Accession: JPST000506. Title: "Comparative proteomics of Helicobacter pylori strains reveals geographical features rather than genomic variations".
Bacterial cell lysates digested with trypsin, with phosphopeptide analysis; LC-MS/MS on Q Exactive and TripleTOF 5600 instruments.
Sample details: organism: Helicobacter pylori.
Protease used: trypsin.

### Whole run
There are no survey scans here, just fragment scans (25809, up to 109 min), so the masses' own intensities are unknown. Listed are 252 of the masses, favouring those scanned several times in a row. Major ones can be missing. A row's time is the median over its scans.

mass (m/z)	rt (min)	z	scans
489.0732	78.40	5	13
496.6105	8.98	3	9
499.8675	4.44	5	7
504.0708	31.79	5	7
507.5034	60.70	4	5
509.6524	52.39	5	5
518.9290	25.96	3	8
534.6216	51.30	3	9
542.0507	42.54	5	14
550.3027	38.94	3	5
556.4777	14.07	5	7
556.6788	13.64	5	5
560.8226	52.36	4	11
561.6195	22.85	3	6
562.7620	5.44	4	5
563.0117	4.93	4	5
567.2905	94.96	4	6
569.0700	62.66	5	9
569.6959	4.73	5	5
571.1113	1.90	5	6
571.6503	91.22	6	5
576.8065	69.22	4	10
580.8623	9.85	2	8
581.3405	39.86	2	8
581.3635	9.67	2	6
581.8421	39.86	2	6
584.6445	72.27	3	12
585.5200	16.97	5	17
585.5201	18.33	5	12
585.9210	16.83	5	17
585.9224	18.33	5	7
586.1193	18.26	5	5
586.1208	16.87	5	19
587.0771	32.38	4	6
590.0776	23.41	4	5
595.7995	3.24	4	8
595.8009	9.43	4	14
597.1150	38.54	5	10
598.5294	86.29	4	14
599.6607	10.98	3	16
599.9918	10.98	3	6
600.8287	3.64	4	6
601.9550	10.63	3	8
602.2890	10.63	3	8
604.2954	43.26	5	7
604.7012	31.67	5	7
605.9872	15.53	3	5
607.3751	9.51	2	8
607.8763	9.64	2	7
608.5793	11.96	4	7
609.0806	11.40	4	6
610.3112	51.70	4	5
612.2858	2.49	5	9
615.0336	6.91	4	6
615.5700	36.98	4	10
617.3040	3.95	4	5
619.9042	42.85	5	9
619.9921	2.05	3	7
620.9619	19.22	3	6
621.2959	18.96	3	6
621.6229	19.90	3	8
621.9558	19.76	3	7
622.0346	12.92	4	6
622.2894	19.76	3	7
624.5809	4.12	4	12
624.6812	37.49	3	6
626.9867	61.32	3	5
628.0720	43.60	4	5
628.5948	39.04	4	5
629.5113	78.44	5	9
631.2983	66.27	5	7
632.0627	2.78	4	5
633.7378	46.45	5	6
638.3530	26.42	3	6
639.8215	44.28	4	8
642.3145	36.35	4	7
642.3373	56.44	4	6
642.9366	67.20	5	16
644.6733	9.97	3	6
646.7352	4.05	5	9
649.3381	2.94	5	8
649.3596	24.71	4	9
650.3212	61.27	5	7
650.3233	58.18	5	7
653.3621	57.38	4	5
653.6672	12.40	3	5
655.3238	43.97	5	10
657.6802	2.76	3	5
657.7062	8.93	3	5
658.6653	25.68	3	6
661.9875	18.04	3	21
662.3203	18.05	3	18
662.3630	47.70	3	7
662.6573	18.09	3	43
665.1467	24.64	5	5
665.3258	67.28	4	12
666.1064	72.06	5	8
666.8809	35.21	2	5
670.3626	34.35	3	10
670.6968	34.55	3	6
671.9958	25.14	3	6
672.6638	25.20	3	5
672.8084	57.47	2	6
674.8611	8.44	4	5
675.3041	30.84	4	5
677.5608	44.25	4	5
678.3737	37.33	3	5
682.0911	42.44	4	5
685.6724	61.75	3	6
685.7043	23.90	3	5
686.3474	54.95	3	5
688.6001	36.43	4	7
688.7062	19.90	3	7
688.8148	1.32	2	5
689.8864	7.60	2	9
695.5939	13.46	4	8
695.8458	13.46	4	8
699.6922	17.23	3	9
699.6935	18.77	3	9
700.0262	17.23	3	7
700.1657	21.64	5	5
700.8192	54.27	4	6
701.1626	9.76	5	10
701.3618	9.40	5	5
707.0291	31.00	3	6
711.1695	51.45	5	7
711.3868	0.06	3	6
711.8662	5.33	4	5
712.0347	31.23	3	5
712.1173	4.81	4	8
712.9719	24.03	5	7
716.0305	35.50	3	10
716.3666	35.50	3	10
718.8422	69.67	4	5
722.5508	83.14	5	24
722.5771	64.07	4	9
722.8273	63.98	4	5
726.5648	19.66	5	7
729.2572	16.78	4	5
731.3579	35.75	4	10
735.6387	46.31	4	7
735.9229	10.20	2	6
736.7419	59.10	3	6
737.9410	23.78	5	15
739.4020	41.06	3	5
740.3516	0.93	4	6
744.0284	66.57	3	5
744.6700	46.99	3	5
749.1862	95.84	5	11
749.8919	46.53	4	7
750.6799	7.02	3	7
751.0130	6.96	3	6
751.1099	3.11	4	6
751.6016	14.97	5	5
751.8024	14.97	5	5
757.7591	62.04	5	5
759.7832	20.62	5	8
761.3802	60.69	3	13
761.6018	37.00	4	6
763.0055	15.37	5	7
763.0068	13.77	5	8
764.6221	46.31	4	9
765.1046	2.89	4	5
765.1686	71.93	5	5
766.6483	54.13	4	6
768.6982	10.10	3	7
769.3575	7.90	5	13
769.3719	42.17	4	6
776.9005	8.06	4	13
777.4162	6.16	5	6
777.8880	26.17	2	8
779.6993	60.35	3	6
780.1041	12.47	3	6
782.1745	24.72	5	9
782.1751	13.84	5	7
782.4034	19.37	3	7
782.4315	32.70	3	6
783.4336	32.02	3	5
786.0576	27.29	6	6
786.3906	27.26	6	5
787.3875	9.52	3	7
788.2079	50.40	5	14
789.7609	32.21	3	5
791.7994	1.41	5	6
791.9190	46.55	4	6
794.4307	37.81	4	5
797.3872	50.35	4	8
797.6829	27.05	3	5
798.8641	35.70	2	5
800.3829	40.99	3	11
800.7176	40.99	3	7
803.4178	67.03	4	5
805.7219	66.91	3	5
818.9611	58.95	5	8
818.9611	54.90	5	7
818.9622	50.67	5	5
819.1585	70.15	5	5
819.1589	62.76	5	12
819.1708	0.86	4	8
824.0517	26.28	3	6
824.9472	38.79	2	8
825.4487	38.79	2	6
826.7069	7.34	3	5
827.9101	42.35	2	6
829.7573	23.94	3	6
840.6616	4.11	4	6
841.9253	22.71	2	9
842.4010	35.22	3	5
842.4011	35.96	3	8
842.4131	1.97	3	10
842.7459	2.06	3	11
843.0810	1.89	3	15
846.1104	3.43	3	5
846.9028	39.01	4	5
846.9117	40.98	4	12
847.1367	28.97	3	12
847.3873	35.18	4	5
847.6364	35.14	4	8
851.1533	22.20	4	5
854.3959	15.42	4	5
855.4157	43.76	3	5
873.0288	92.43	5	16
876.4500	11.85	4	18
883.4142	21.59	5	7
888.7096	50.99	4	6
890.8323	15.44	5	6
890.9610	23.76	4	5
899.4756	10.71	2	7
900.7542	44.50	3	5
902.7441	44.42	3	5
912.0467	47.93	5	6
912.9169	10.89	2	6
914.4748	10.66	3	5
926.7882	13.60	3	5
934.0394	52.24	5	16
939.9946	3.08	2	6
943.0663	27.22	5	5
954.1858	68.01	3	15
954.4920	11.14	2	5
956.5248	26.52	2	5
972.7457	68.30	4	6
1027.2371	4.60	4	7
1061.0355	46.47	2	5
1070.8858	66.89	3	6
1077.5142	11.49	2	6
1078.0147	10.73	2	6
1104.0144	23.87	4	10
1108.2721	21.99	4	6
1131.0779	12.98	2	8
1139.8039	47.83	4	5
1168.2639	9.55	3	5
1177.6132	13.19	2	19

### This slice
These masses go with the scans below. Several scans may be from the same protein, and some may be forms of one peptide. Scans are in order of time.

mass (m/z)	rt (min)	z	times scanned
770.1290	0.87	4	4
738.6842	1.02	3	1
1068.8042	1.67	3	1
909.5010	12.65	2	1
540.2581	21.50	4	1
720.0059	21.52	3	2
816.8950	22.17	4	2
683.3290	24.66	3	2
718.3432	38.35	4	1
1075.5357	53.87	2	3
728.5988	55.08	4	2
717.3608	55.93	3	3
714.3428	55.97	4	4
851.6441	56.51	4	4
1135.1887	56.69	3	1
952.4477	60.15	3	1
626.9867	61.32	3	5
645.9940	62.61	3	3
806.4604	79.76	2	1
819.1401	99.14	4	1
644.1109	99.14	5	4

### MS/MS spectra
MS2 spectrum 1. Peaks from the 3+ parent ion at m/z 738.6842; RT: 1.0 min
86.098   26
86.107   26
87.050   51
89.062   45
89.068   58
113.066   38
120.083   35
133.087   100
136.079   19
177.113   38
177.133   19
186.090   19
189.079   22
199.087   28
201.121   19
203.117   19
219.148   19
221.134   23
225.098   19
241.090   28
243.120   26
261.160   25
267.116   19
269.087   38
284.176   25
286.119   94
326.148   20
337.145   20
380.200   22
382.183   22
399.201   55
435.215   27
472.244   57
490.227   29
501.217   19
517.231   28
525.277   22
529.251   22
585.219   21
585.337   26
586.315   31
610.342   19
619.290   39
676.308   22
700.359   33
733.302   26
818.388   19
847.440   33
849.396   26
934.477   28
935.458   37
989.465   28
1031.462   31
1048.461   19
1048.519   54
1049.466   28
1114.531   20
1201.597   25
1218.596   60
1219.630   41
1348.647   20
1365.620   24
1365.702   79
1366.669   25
Top candidate: [Carbamidomethyl]-NNLYGMVFGLNSFDITSHK
Posterior probability: 70%
Source protein: a variant or close relative of Hemolysin (F7218_05725, A0A1Q2RUL0), if the peptide is right
Peaks accounted for: {"immonium L/I": 86.098, "immonium F": 120.083, "immonium Y": 136.079, "int(SH)": 225.098, "b2-17": 269.087, "y2": 284.176, "b2": 286.119, "int(TSH)": 326.148, "b3-17": 382.183, "b3": 399.201, "y4": 472.244, "y5": 585.337, "b5": 619.290, "y6": 700.359, "b6-17": 733.302, "y15-17^2": 818.388, "y7": 847.440, "b7": 849.396, "y8": 934.477, "y9-17": 1031.462, "y9": 1048.519, "y11-17": 1201.597, "y11": 1218.596, "y12-17": 1348.647, "y12": 1365.702}

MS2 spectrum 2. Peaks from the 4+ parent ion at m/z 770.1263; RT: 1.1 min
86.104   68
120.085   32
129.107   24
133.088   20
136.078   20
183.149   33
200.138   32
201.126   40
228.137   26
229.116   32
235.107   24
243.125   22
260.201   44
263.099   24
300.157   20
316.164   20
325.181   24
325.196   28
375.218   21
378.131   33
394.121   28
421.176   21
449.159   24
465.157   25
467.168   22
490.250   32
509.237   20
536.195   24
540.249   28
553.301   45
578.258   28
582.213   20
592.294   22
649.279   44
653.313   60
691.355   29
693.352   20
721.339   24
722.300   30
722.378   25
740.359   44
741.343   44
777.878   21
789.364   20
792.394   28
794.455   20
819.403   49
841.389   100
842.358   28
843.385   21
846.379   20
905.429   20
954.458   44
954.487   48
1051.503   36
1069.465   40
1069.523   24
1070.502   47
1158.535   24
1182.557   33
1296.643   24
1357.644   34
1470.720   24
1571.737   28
Top candidate: LSDFDAIASNHVSITPLNLDLTSYDDLK
Posterior probability: 90%
Source protein: 5'-nucleotidase SurE (surE, A0AB37UYU7)
Peaks accounted for: {"immonium Y": 136.078, "b2": 201.126, "y2": 260.201, "int(DAI)": 300.157, "y3": 375.218, "int(DFD)": 378.131, "y4": 490.250, "int(PLNLD)": 553.301, "b6": 649.279, "y5": 653.313, "y25^4": 691.355, "y6": 740.359, "b15-17^2": 777.878, "y7": 841.389, "y8": 954.487, "y9-18": 1051.503, "y9": 1069.523, "y11": 1296.643, "b13": 1357.644, "b14": 1470.720}

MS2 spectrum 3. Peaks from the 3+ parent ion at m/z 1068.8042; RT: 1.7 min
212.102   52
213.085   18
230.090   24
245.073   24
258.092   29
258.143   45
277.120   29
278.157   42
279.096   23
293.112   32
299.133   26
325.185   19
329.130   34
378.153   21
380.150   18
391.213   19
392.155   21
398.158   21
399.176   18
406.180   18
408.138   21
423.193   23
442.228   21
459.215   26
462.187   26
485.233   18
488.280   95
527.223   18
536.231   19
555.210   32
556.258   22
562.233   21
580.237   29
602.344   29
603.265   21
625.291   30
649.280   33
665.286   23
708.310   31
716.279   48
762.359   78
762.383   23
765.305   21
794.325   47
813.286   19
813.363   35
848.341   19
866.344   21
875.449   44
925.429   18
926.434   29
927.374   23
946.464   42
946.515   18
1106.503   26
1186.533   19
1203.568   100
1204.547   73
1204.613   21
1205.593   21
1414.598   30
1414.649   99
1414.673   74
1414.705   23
Top candidate: SAVYDEFISAYEEGQTPNPC[Carbamidomethyl]ALC[Carbamidomethyl]NPLMK
Posterior probability: 90%
Source protein: a variant or close relative of tRNA-specific 2-thiouridylase MnmA (mnmA, Q9ZJQ0)
Peaks accounted for: {"b3": 258.143, "y2": 278.157, "int(NPL)": 325.185, "int(PC[Carbamidomethyl]A)": 329.130, "int(YDE)": 408.138, "b5": 536.231, "int(YDEF)": 555.210, "y5": 602.344, "b6": 665.286, "y6": 762.359, "b7-18": 794.325, "y7": 875.449, "b8": 925.429, "y9": 1106.503, "y10-17": 1186.533, "y10": 1203.568, "y12": 1414.673}

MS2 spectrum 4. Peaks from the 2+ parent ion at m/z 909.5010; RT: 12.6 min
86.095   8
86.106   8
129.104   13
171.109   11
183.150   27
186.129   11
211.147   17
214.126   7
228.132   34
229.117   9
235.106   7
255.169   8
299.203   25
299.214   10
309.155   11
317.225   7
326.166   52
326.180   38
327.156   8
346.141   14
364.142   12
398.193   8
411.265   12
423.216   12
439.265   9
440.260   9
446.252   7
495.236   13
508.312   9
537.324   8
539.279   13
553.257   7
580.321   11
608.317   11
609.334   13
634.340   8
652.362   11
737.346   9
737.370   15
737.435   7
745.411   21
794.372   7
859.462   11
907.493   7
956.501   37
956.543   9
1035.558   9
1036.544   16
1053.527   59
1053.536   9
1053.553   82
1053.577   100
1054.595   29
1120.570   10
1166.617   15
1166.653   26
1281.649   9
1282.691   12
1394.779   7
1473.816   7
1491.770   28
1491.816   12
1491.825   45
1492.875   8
Top candidate: IGGVPLDLPPNWLEGLK
Posterior probability: 98%
Source protein: NADH-quinone oxidoreductase subunit D (nuoD, A0A0J8JSC8)
Peaks accounted for: {"immonium L/I": 86.095, "b2": 171.109, "b3": 228.132, "int(PPN)": 309.155, "int(PLD)": 326.166, "y4": 446.252, "int(PPNWL)": 608.317, "b7-18": 634.340, "b7": 652.362, "y6": 745.411, "y7": 859.462, "y8": 956.501, "y9-18": 1035.558, "y9-17": 1036.544, "y9": 1053.577, "y10": 1166.653, "y12": 1394.779, "y13-18": 1473.816, "y13": 1491.825}

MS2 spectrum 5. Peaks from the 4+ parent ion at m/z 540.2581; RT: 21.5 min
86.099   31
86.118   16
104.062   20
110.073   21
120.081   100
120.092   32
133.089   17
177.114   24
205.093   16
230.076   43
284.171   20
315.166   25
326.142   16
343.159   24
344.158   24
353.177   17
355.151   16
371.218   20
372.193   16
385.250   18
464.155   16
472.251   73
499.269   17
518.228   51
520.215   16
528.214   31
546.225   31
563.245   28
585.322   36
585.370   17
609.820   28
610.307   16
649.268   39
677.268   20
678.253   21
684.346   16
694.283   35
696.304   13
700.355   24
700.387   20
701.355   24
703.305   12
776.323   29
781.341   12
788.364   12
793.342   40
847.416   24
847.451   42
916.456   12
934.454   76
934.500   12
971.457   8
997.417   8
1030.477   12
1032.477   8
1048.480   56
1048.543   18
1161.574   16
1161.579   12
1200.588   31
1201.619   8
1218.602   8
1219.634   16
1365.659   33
Top candidate: NN[Deamidated]LYGMVFGLNSFDITSHK
Posterior probability: 85%
Could also be: N[Deamidated]NLYGMVFGLNSFDITSHK (15%)
The peaks do not settle the modification site.
Source protein: a variant or close relative of Hemolysin (F7218_05725, A0A1Q2RUL0)
Peaks accounted for under the best match: {"immonium L/I": 86.099, "immonium H": 110.073, "immonium F": 120.081, "b2": 230.076, "y2": 284.171, "a3": 315.166, "int(TSH)": 326.142, "b3": 343.159, "y4": 472.251, "b5-17": 546.225, "b5": 563.245, "y5": 585.322, "b6-17": 677.268, "b6": 694.283, "y6": 700.355, "b7-17": 776.323, "b7": 793.342, "y7": 847.416, "y8-18": 916.456, "y8": 934.454, "y9-18": 1030.477, "y9": 1048.480, "y10": 1161.579, "y11-18": 1200.588, "y11": 1218.602, "y12": 1365.659}

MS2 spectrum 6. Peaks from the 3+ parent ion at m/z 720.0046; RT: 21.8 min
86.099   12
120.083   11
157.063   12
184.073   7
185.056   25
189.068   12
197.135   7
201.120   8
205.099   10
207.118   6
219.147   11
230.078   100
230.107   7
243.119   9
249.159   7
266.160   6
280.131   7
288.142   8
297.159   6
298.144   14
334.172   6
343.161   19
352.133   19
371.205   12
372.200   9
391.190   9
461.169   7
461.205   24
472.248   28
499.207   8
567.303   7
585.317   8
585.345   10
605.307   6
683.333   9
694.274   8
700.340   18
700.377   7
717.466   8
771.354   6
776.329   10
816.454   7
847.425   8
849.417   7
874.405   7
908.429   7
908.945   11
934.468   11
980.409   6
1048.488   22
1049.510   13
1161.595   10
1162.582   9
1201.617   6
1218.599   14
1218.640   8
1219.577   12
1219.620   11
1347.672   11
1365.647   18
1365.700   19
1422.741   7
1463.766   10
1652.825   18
Same neutral mass as scan 5, in a different charge state and at about the same time. The peaks in common include scan 5's b3, b6, y4, y7, y8, y9, y10 and y11.
Top candidate: NN[Deamidated]LYGMVFGLNSFDITSHK
Posterior probability: 85%
Could also be: N[Deamidated]NLYGMVFGLNSFDITSHK (15%)
The peaks do not settle the modification site.
Source protein: a variant or close relative of Hemolysin (F7218_05725, A0A1Q2RUL0)
Peaks accounted for under the best match: {"immonium L/I": 86.099, "immonium F": 120.083, "int(GM)": 189.068, "int(FG)": 205.099, "b2": 230.078, "y2-18": 266.160, "b3": 343.161, "int(YGM)": 352.133, "y3": 371.205, "y4": 472.248, "y5": 585.345, "y12^2": 683.333, "b6": 694.274, "b7-17": 776.329, "y7": 847.425, "y16^2": 908.429, "y8": 934.468, "b9-17": 980.409, "y9": 1048.488, "y10": 1161.595, "y11": 1218.599, "y12-18": 1347.672, "y12": 1365.700, "y15": 1652.825}

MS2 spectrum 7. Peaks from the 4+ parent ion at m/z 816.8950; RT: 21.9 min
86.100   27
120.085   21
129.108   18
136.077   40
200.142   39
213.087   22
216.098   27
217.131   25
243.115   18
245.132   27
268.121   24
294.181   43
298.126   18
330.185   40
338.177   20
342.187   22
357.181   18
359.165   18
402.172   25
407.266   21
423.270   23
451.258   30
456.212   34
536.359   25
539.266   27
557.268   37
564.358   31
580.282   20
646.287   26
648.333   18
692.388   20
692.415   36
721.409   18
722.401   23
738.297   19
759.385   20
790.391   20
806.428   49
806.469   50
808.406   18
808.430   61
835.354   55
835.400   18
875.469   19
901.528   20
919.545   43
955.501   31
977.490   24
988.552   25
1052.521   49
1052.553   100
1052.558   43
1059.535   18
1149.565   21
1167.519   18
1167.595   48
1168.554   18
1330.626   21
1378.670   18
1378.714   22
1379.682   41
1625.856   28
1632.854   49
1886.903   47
Top candidate: IISHIQNLSQEDPPFNTYDPFSWQIFK
Posterior probability: 65%
Could also be: IISHLQNLSQEDPPFNTYDPFSWQIFK (35%)
Leucine and isoleucine cannot be told apart here.
Source protein: Lytic transglycosylase domain-containing protein (HG562_03680, A0AAE7P6R8)
Peaks accounted for under the best match: {"immonium Y": 136.077, "b4-18^2": 217.131, "y2": 294.181, "y3": 407.266, "a4": 423.270, "b4": 451.258, "a5": 536.359, "b5": 564.358, "b6": 692.415, "y5": 721.409, "int(PFSWQI)": 759.385, "y6": 808.430, "b8-18": 901.528, "b8": 919.545, "y7": 955.501, "b9-18": 988.552, "y8": 1052.558, "y9-18": 1149.565, "y9": 1167.595, "y10": 1330.626, "b12": 1378.714, "y15": 1886.903}

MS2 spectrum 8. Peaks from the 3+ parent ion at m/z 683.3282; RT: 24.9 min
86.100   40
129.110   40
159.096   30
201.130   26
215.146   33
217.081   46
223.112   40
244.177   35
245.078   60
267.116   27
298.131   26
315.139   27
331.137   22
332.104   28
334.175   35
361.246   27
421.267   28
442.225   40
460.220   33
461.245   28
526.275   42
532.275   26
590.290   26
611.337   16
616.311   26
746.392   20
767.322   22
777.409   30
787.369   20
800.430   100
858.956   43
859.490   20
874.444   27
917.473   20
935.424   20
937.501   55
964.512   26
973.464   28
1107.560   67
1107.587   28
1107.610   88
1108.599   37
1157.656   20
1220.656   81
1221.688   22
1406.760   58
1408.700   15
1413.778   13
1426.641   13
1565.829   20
Top candidate: N[Deamidated]ESYFWLGLHPLEWQK
Posterior probability: 90%
Source protein: 5'-nucleotidase SurE (surE, A0AB37UYU7)
Peaks accounted for: {"a2": 217.081, "b2": 245.078, "b3": 332.104, "y3": 461.245, "y4": 590.290, "y12^2": 777.409, "y6": 800.430, "y13^2": 858.956, "y7": 937.501, "y9": 1107.587, "y9 13C": 1108.599, "y10": 1220.656, "y11": 1406.760}

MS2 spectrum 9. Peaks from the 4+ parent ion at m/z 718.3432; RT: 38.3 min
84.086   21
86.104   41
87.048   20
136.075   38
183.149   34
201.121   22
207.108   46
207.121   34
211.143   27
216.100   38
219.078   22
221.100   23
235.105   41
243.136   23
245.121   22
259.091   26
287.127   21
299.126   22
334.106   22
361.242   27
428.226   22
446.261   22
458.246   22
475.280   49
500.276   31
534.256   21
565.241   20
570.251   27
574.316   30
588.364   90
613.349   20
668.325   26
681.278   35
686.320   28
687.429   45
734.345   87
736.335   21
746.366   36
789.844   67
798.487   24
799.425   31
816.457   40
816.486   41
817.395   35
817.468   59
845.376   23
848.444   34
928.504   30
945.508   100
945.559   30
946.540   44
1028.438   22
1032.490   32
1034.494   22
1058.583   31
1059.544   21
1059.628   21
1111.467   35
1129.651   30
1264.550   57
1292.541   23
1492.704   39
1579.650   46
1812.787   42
Top candidate: YAPLSDEHTTM[Oxidation]TYSQALEEVLNTLK
Posterior probability: 90%
Source protein: M3 family oligoendopeptidase (F7218_01730, A0A7K1NZH6)
Peaks accounted for: {"immonium Y": 136.075, "a2": 207.108, "b2": 235.105, "y3": 361.242, "y4": 475.280, "y5": 588.364, "y6": 687.429, "y7-18": 798.487, "y7": 816.486, "y8-17": 928.504, "y8": 945.508, "y9": 1058.583, "y10": 1129.651, "b16": 1812.787}

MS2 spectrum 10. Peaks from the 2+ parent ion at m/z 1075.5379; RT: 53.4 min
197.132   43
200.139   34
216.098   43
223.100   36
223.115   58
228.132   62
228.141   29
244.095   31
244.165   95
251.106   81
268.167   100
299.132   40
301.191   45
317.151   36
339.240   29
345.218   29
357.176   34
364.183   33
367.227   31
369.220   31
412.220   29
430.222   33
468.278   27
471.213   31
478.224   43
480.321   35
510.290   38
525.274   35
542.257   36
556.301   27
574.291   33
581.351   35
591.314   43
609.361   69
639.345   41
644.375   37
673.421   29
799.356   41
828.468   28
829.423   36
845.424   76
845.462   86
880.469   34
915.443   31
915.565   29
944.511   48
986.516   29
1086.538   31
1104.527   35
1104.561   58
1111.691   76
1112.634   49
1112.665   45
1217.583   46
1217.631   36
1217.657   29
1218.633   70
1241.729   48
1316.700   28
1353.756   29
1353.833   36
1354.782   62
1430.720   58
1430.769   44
Top candidate: SYLNLENVLC[Carbamidomethyl]VGGSWLTPK
Posterior probability: 99%
Source protein: 2-dehydro-3-deoxy-phosphogluconate aldolase (B0X64_02050, A0A2A6YNB6)
Peaks accounted for: {"y2": 244.165, "b2": 251.106, "y3": 345.218, "int(NLE)": 357.176, "b3": 364.183, "b4": 478.224, "b5-17": 574.291, "b5": 591.314, "y5": 644.375, "y8": 845.462, "b8-18": 915.443, "y9": 944.511, "y10-18": 1086.538, "y10": 1104.561, "y11": 1217.631, "y12": 1316.700, "y13": 1430.769}

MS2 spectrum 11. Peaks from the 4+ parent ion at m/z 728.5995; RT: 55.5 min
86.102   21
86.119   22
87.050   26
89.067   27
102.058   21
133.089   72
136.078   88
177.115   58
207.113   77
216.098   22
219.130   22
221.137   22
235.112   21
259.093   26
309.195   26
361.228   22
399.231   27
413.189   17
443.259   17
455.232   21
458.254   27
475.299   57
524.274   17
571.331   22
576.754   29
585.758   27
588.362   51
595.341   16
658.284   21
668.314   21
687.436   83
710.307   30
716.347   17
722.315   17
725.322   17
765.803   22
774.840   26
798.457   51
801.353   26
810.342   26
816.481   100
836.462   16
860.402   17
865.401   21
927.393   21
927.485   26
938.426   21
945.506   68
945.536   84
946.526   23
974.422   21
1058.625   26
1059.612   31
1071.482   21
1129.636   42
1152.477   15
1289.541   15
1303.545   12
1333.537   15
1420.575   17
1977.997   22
Top candidate: YAPLSDEH[Carbamidomethyl]TTMTYSQALEEVLNTLK
Posterior probability: 20%
Could also be: [Carbamidomethyl]-YAPLSDEHTTMTYSQALEEVLNTLK (5%); YAPLSDE[Carbamidomethyl]HTTMTYSQALEEVLNTLK (5%); YAPLSD[Carbamidomethyl]EHTTMTYSQALEEVLNTLK (5%)
The peaks do not settle the modification site.
Source protein: M3 family oligoendopeptidase (F7218_01730, A0A7K1NZH6), if the peptide is right
Peaks accounted for under the best match: {"immonium Y": 136.078, "a2": 207.113, "b2": 235.112, "y4-17": 458.254, "y5": 588.362, "y6": 687.436, "y7-18": 798.457, "y7": 816.481, "b16^2": 927.393, "y8": 945.536, "y9": 1058.625, "b9": 1071.482, "y10": 1129.636, "b11": 1303.545}

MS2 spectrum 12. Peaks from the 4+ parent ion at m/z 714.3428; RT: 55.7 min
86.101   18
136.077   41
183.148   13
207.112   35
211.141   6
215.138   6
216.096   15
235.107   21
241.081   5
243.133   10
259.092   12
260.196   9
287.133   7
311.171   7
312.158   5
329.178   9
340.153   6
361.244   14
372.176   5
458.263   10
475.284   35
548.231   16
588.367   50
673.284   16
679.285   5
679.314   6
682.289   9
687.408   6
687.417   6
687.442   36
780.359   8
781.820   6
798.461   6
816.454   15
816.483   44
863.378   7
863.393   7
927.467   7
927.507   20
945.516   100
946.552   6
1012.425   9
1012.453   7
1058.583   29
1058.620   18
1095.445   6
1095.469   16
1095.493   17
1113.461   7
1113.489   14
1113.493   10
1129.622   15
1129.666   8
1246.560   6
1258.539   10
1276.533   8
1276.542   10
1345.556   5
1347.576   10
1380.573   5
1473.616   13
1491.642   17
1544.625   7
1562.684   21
Relative to scan 9, the neutral mass is about 16.00 Da lighter. Shared peaks include scan 9's b2, y3, y4, y5, y6, y7, y8 and y10.
Top candidate: YAPLSDEHTTMTYSQALEEVLNTLK
Posterior probability: 99%
Source protein: M3 family oligoendopeptidase (F7218_01730, A0A7K1NZH6)
Peaks accounted for: {"immonium Y": 136.077, "a2": 207.112, "int(TL)": 215.138, "int(SQ)": 216.096, "b2": 235.107, "int(EE-18)": 241.081, "int(LE)": 243.133, "int(EE)": 259.092, "y2": 260.196, "int(SQA)": 287.133, "y3": 361.244, "int(LEE)": 372.176, "y4-17": 458.263, "y4": 475.284, "y5": 588.367, "y6": 687.442, "y7-18": 798.461, "y7": 816.483, "b15^2": 863.378, "y8-18": 927.507, "y8": 945.516, "y9": 1058.620, "y10": 1129.666, "b11": 1246.560, "b12": 1347.576}

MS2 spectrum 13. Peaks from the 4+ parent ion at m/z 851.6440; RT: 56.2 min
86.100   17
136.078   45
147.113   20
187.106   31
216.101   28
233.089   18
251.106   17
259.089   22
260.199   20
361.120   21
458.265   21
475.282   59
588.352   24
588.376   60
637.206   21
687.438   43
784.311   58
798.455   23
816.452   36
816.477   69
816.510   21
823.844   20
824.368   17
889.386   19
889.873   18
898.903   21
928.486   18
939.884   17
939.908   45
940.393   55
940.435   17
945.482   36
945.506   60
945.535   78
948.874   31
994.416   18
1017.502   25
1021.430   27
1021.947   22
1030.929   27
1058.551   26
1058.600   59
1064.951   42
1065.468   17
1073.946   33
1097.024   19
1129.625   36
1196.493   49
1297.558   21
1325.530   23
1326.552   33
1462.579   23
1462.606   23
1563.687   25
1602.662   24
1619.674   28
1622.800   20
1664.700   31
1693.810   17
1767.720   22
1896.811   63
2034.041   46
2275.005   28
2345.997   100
Compared with scan 12, the neutral mass is about 549.20 Da heavier. Recurring here: scan 12's y2, y4, y5, y6, y7, y8 and y9. Moved by the same mass: that scan's b2 to 784.311 (b6 here), b12 to 1896.811 (b16 here).
Top candidate: DYDRYAPLSDEHTTMTYSQALEEVLNTLK
Posterior probability: 99%
Source protein: M3 family oligoendopeptidase (F7218_01730, A0A7K1NZH6)
Peaks accounted for: {"immonium Y": 136.078, "y1": 147.113, "a2": 251.106, "int(EE)": 259.089, "y2": 260.199, "y4-17": 458.265, "y4": 475.282, "y5": 588.376, "y6": 687.438, "b6": 784.311, "y7": 816.477, "b14-18^2": 823.844, "b15-18^2": 889.386, "b15-17^2": 889.873, "y8-17": 928.486, "b16-18^2": 939.908, "b16-17^2": 940.393, "y8": 945.535, "b17-18^2": 1021.430, "y9": 1058.600, "b18-18^2": 1064.951, "b18^2": 1073.946, "y10": 1129.625, "b12": 1462.606, "b13": 1563.687, "b14": 1664.700, "b16": 1896.811, "b19": 2275.005, "b20": 2345.997}

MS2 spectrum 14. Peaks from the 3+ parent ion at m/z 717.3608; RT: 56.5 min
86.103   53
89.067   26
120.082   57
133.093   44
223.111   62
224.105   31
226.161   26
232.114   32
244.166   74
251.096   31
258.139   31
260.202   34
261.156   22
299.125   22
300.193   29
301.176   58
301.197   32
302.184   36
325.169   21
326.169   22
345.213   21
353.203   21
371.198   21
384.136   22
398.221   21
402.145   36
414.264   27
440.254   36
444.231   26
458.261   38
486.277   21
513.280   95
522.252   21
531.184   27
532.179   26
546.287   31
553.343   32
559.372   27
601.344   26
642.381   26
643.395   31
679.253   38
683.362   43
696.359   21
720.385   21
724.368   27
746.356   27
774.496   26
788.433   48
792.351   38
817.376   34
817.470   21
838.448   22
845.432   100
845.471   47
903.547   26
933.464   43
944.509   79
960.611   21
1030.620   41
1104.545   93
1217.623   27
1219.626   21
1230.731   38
The same neutral mass as scan 10, at another charge, but 3 min later. The peaks in common include scan 10's y2, y3, y9, y10 and y11.
Top candidate: SYLNLENVLC[Carbamidomethyl]VGGSWLTPK
Posterior probability: 90%
Source protein: 2-dehydro-3-deoxy-phosphogluconate aldolase (B0X64_02050, A0A2A6YNB6)
Peaks accounted for: {"a2": 223.111, "y2": 244.166, "y3": 345.213, "y7": 788.433, "b7-17": 817.376, "b8": 933.464, "y9": 944.509, "y10": 1104.545, "y11": 1217.623}

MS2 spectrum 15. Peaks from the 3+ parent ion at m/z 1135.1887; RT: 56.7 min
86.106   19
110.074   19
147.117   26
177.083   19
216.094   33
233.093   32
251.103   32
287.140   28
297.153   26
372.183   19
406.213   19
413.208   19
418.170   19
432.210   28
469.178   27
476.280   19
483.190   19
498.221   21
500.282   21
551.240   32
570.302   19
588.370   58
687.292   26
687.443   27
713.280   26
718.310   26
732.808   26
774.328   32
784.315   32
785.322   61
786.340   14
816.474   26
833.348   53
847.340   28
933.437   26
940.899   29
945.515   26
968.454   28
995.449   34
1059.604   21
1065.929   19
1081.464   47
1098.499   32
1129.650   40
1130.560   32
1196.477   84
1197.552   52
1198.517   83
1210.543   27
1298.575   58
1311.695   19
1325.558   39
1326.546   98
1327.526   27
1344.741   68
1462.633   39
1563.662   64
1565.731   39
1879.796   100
Same neutral mass as scan 13, in a different charge state and at about the same time. Shared peaks include scan 13's b6, b12, b13, y5, y6, y7, y8 and y10.
Top candidate: DYDRYAPLSDEHTTMTYSQALEEVLNTLK
Posterior probability: 90%
Source protein: M3 family oligoendopeptidase (F7218_01730, A0A7K1NZH6)
Peaks accounted for: {"immonium H": 110.074, "a2": 251.103, "int(MTYS)": 483.190, "y5": 588.370, "y6": 687.443, "b5": 713.280, "b6": 784.315, "y7": 816.474, "y8": 945.515, "y10": 1129.650, "b11": 1325.558, "y12": 1344.741, "b12": 1462.633, "b13": 1563.662, "b16-17": 1879.796}

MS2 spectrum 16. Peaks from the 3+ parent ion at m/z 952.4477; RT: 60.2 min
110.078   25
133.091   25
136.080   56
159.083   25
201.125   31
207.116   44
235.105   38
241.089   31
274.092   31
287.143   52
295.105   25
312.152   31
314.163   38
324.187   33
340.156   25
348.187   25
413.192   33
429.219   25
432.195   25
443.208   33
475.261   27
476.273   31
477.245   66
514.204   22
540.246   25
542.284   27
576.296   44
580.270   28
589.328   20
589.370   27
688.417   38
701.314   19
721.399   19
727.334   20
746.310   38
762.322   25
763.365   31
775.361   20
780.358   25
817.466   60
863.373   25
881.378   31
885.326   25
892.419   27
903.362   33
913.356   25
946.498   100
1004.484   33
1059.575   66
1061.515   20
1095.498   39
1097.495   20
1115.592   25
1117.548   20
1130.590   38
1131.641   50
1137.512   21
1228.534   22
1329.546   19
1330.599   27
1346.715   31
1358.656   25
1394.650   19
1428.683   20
Against scan 12, this peptide measures about 0.98 Da heavier. The peaks in common include that scan's b2 and b15^2. Shifted by that mass: that scan's y4 to 476.273, y6 to 688.417, y7 to 817.466, y8 to 946.498.
Top candidate: YAPLSDEHTTMTYSQALEEVLN[Deamidated]TLK
Posterior probability: 80%
Source protein: M3 family oligoendopeptidase (F7218_01730, A0A7K1NZH6), if the peptide is right
Peaks accounted for: {"a2": 207.116, "b2": 235.105, "int(HTT)": 340.156, "int(ALEE)": 443.208, "y4": 476.273, "y6": 688.417, "y7": 817.466, "b15^2": 863.373, "y8": 946.498, "y9": 1059.575, "b10-18": 1097.495, "b11-18": 1228.534, "b12-18": 1329.546}

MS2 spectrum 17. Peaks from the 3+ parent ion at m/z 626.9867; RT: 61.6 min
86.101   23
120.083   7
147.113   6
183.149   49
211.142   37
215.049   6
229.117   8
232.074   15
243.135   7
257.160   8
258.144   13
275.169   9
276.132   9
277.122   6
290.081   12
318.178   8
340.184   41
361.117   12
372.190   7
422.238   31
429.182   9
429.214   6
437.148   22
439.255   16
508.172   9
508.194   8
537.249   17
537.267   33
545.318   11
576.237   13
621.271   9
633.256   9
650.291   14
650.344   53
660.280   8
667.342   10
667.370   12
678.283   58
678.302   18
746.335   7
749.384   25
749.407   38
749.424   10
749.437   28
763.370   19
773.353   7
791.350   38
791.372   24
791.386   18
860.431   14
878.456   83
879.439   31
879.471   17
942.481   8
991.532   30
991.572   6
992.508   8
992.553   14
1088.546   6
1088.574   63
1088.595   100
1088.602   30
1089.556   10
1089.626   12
Top candidate: AC[Carbamidomethyl]EFLGIPLEVLDFQK
Posterior probability: 99%
Source protein: tRNA-specific 2-thiouridylase MnmA (mnmA, Q9ZJQ0)
Peaks accounted for: {"immonium F": 120.083, "y1": 147.113, "b2": 232.074, "y2-18": 257.160, "y2-17": 258.144, "y2": 275.169, "int(FLG)": 318.178, "int(PLE)": 340.184, "b3": 361.117, "y3": 422.238, "int(C[Carbamidomethyl]EF)": 437.148, "int(PLEV)": 439.255, "b4": 508.194, "y4": 537.267, "b5": 621.271, "a6": 650.291, "y5": 650.344, "b6-18": 660.280, "b6": 678.283, "y6": 749.424, "b7-18": 773.353, "b7": 791.372, "y7": 878.456, "y8": 991.532, "y9": 1088.602}

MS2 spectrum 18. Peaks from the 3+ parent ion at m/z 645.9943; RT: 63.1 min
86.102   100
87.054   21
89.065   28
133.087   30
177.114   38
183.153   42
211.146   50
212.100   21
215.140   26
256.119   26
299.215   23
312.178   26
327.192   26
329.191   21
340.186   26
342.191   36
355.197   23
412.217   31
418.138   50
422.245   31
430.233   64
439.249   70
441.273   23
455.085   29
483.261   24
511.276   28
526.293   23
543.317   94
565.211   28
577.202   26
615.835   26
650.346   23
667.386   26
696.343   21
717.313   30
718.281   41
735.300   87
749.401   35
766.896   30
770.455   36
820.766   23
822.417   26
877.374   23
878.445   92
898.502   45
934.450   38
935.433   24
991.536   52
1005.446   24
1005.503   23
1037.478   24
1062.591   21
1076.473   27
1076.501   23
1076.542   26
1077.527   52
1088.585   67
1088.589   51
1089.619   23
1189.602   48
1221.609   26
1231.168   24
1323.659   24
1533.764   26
Compared with scan 17, this peptide measures about 57.02 Da heavier. Recurring here: scan 17's y3, y5, y7, y8 and y9. Moved by the same mass: scan 17's b3 to 418.138, b4 to 565.211, b6 to 735.300.
Top candidate: [Carbamidomethyl]-AC[Carbamidomethyl]EFLGIPLEVLDFQK
Posterior probability: 70%
Could also be: AC[Carbamidomethyl]E[Carbamidomethyl]FLGIPLEVLDFQK (5%)
The peaks do not settle the modification site.
Source protein: tRNA-specific 2-thiouridylase MnmA (mnmA, Q9ZJQ0), if the peptide is right
Peaks accounted for under the best match: {"b3": 418.138, "y3": 422.245, "b4": 565.211, "y5": 650.346, "b6-18": 717.313, "b6": 735.300, "y6": 749.401, "y7": 878.445, "y8": 991.536, "y9": 1088.589}

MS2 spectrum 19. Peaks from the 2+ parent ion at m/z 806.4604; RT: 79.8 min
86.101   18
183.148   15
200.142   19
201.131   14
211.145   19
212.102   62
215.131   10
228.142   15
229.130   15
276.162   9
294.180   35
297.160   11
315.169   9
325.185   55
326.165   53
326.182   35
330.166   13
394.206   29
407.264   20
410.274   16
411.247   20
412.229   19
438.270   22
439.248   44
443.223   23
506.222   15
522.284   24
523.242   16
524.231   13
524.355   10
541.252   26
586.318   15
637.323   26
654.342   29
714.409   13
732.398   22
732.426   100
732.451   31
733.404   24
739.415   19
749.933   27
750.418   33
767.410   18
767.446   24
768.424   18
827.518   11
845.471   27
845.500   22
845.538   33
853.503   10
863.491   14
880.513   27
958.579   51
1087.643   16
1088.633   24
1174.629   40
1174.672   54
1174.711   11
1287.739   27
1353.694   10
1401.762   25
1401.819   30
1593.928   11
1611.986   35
Top candidate: IPNLSEILPLDIFK
Posterior probability: 99%
Source protein: Phenylalanine--tRNA ligase beta subunit (pheT, P56145)
Peaks accounted for: {"a2": 183.148, "b2": 211.145, "int(PN)": 212.102, "y2": 294.180, "b3": 325.185, "int(LSE)": 330.166, "y3": 407.264, "a4": 410.274, "b4": 438.270, "y4": 522.284, "int(PLDIF)": 586.318, "b6-17": 637.323, "b6": 654.342, "y6-18": 714.409, "y6": 732.426, "y13^2": 749.933, "b7-17": 750.418, "y7-18": 827.518, "y7": 845.500, "b8-17": 863.491, "b8": 880.513, "y8": 958.579, "y9": 1087.643, "y10": 1174.672, "y11": 1287.739, "y12": 1401.819}

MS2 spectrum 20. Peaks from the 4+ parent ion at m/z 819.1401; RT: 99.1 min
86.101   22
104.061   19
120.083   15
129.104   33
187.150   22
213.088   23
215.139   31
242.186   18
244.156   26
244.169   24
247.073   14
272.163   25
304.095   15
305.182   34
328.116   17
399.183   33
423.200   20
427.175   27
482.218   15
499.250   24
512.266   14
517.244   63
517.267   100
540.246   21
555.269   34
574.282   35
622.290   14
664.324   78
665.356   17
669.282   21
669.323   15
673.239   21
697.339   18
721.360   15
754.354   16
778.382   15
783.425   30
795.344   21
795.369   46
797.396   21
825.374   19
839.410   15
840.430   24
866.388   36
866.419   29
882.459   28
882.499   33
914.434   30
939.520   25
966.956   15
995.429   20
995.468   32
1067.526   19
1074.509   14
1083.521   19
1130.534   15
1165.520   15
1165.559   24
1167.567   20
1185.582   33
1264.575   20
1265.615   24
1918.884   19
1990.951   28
Top candidate: TLLKPDDVMDGVASMIH[Carbamidomethyl]EVGIEAMFPDGTK
Posterior probability: 20%
Could also be: TLLKPDDVMDGVASMIHE[Carbamidomethyl]VGIEAMFPDGTK (5%); TLLKPDDVMDGVASM[Carbamidomethyl]IHEVGIEAMFPDGTK (5%)
The peaks do not settle the modification site.
Source protein: Urease subunit alpha (ureA, Q9ZMZ4), if the peptide is right
Peaks accounted for under the best match: {"immonium F": 120.083, "int(PD)": 213.088, "b2": 215.139, "int(LK)": 242.186, "int(MD)": 247.073, "int(MDG)": 304.095, "y3": 305.182, "int(PDD)": 328.116, "int(H[Carbamidomethyl]EV)": 423.200, "y5-18": 499.250, "y5": 517.267, "y11-18^2": 574.282, "y6": 664.324, "y13^2": 697.339, "y21^3": 754.354, "b15-18^2": 778.382, "b7": 783.425, "y7": 795.369, "y8": 866.419, "b8": 882.499, "y9": 995.468, "b20-18^2": 1074.509, "b20^2": 1083.521, "y11": 1165.559, "b11-18": 1167.567, "b11": 1185.582, "y17": 1918.884}

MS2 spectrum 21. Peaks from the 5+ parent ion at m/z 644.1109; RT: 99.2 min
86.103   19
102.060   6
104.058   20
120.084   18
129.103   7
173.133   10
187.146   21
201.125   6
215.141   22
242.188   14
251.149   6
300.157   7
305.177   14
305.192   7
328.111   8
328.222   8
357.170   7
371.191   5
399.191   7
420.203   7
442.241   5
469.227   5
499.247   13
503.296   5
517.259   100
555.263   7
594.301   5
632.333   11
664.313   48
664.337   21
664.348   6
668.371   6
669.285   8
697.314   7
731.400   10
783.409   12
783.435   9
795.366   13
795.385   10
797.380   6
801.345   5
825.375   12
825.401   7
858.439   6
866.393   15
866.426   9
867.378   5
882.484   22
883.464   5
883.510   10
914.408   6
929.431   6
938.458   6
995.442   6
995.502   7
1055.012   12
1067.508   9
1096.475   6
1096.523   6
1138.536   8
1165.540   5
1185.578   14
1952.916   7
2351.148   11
Top candidate: TLLKPDDVMDGVASMIHEVGIEAMFPDGTK
Posterior probability: 99%
Source protein: Urease subunit alpha (ureA, Q9ZMZ4)
Peaks accounted for: {"y1-18": 129.103, "a2": 187.146, "b2": 215.141, "int(IH)": 251.149, "y3": 305.177, "int(PDD)": 328.111, "b3": 328.222, "int(GIEA)": 371.191, "y4": 420.203, "y5-18": 499.247, "y5": 517.259, "y6": 664.337, "b7": 783.435, "y7": 795.366, "y8": 866.393, "b8": 882.484, "y9": 995.442, "b9-18": 995.502, "b20^2": 1055.012, "y11": 1165.540, "b11": 1185.578, "b18": 1952.916, "b22": 2351.148}

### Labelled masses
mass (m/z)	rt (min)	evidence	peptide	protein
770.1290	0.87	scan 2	LSDFDAIASNHVSITPLNLDLTSYDDLK	surE
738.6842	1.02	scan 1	[Carbamidomethyl]-NNLYGMVFGLNSFDITSHK (uncertain)	a variant or close relative of Hemolysin (A0A1Q2RUL0), if the peptide is right
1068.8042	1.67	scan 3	SAVYDEFISAYEEGQTPNPC[Carbamidomethyl]ALC[Carbamidomethyl]NPLMK	a variant or close relative of mnmA
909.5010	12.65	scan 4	IGGVPLDLPPNWLEGLK	nuoD
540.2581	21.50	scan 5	NN[Deamidated]LYGMVFGLNSFDITSHK (site uncertain)	a variant or close relative of Hemolysin (A0A1Q2RUL0)
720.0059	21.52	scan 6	NN[Deamidated]LYGMVFGLNSFDITSHK (site uncertain)	a variant or close relative of Hemolysin (A0A1Q2RUL0)
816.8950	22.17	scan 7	IISHIQNLSQEDPPFNTYDPFSWQIFK (I or L uncertain)	Lytic transglycosylase domain-containing protein (A0AAE7P6R8)
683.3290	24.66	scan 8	N[Deamidated]ESYFWLGLHPLEWQK	surE
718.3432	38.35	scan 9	YAPLSDEHTTM[Oxidation]TYSQALEEVLNTLK	M3 family oligoendopeptidase (A0A7K1NZH6)
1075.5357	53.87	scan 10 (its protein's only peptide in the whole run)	SYLNLENVLC[Carbamidomethyl]VGGSWLTPK	2-dehydro-3-deoxy-phosphogluconate aldolase (A0A2A6YNB6) (rests on one peptide)
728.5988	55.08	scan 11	YAPLSDEH[Carbamidomethyl]TTMTYSQALEEVLNTLK (only a guess)	M3 family oligoendopeptidase (A0A7K1NZH6), if the peptide is right
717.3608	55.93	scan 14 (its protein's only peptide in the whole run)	SYLNLENVLC[Carbamidomethyl]VGGSWLTPK	2-dehydro-3-deoxy-phosphogluconate aldolase (A0A2A6YNB6) (rests on one peptide)
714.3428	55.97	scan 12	YAPLSDEHTTMTYSQALEEVLNTLK	M3 family oligoendopeptidase (A0A7K1NZH6)
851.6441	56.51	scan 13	DYDRYAPLSDEHTTMTYSQALEEVLNTLK	M3 family oligoendopeptidase (A0A7K1NZH6)
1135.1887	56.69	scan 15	DYDRYAPLSDEHTTMTYSQALEEVLNTLK	M3 family oligoendopeptidase (A0A7K1NZH6)
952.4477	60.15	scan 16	YAPLSDEHTTMTYSQALEEVLN[Deamidated]TLK (uncertain)	M3 family oligoendopeptidase (A0A7K1NZH6), if the peptide is right
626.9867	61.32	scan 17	AC[Carbamidomethyl]EFLGIPLEVLDFQK	mnmA
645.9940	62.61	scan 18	[Carbamidomethyl]-AC[Carbamidomethyl]EFLGIPLEVLDFQK (uncertain)	mnmA, if the peptide is right
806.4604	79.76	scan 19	IPNLSEILPLDIFK	pheT
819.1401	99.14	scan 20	TLLKPDDVMDGVASMIH[Carbamidomethyl]EVGIEAMFPDGTK (only a guess)	ureA, if the peptide is right
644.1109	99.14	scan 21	TLLKPDDVMDGVASMIHEVGIEAMFPDGTK	ureA

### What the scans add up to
- Scans 2 and 8: 2 peptides of 5'-nucleotidase SurE (surE, A0AB37UYU7). These scans cover residues 207-222 and 229-256 of its 267 residues.
- Scans 3 and 17: 2 peptides of tRNA-specific 2-thiouridylase MnmA (mnmA, Q9ZJQ0) or of its close relatives. Scan 18 may belong here too.
- Scans 9, 12, 13 and 15: 2 peptides of M3 family oligoendopeptidase (F7218_01730, A0A7K1NZH6). These scans cover residues 280-308 of its 578 residues. Scans 11 and 16 may belong here too.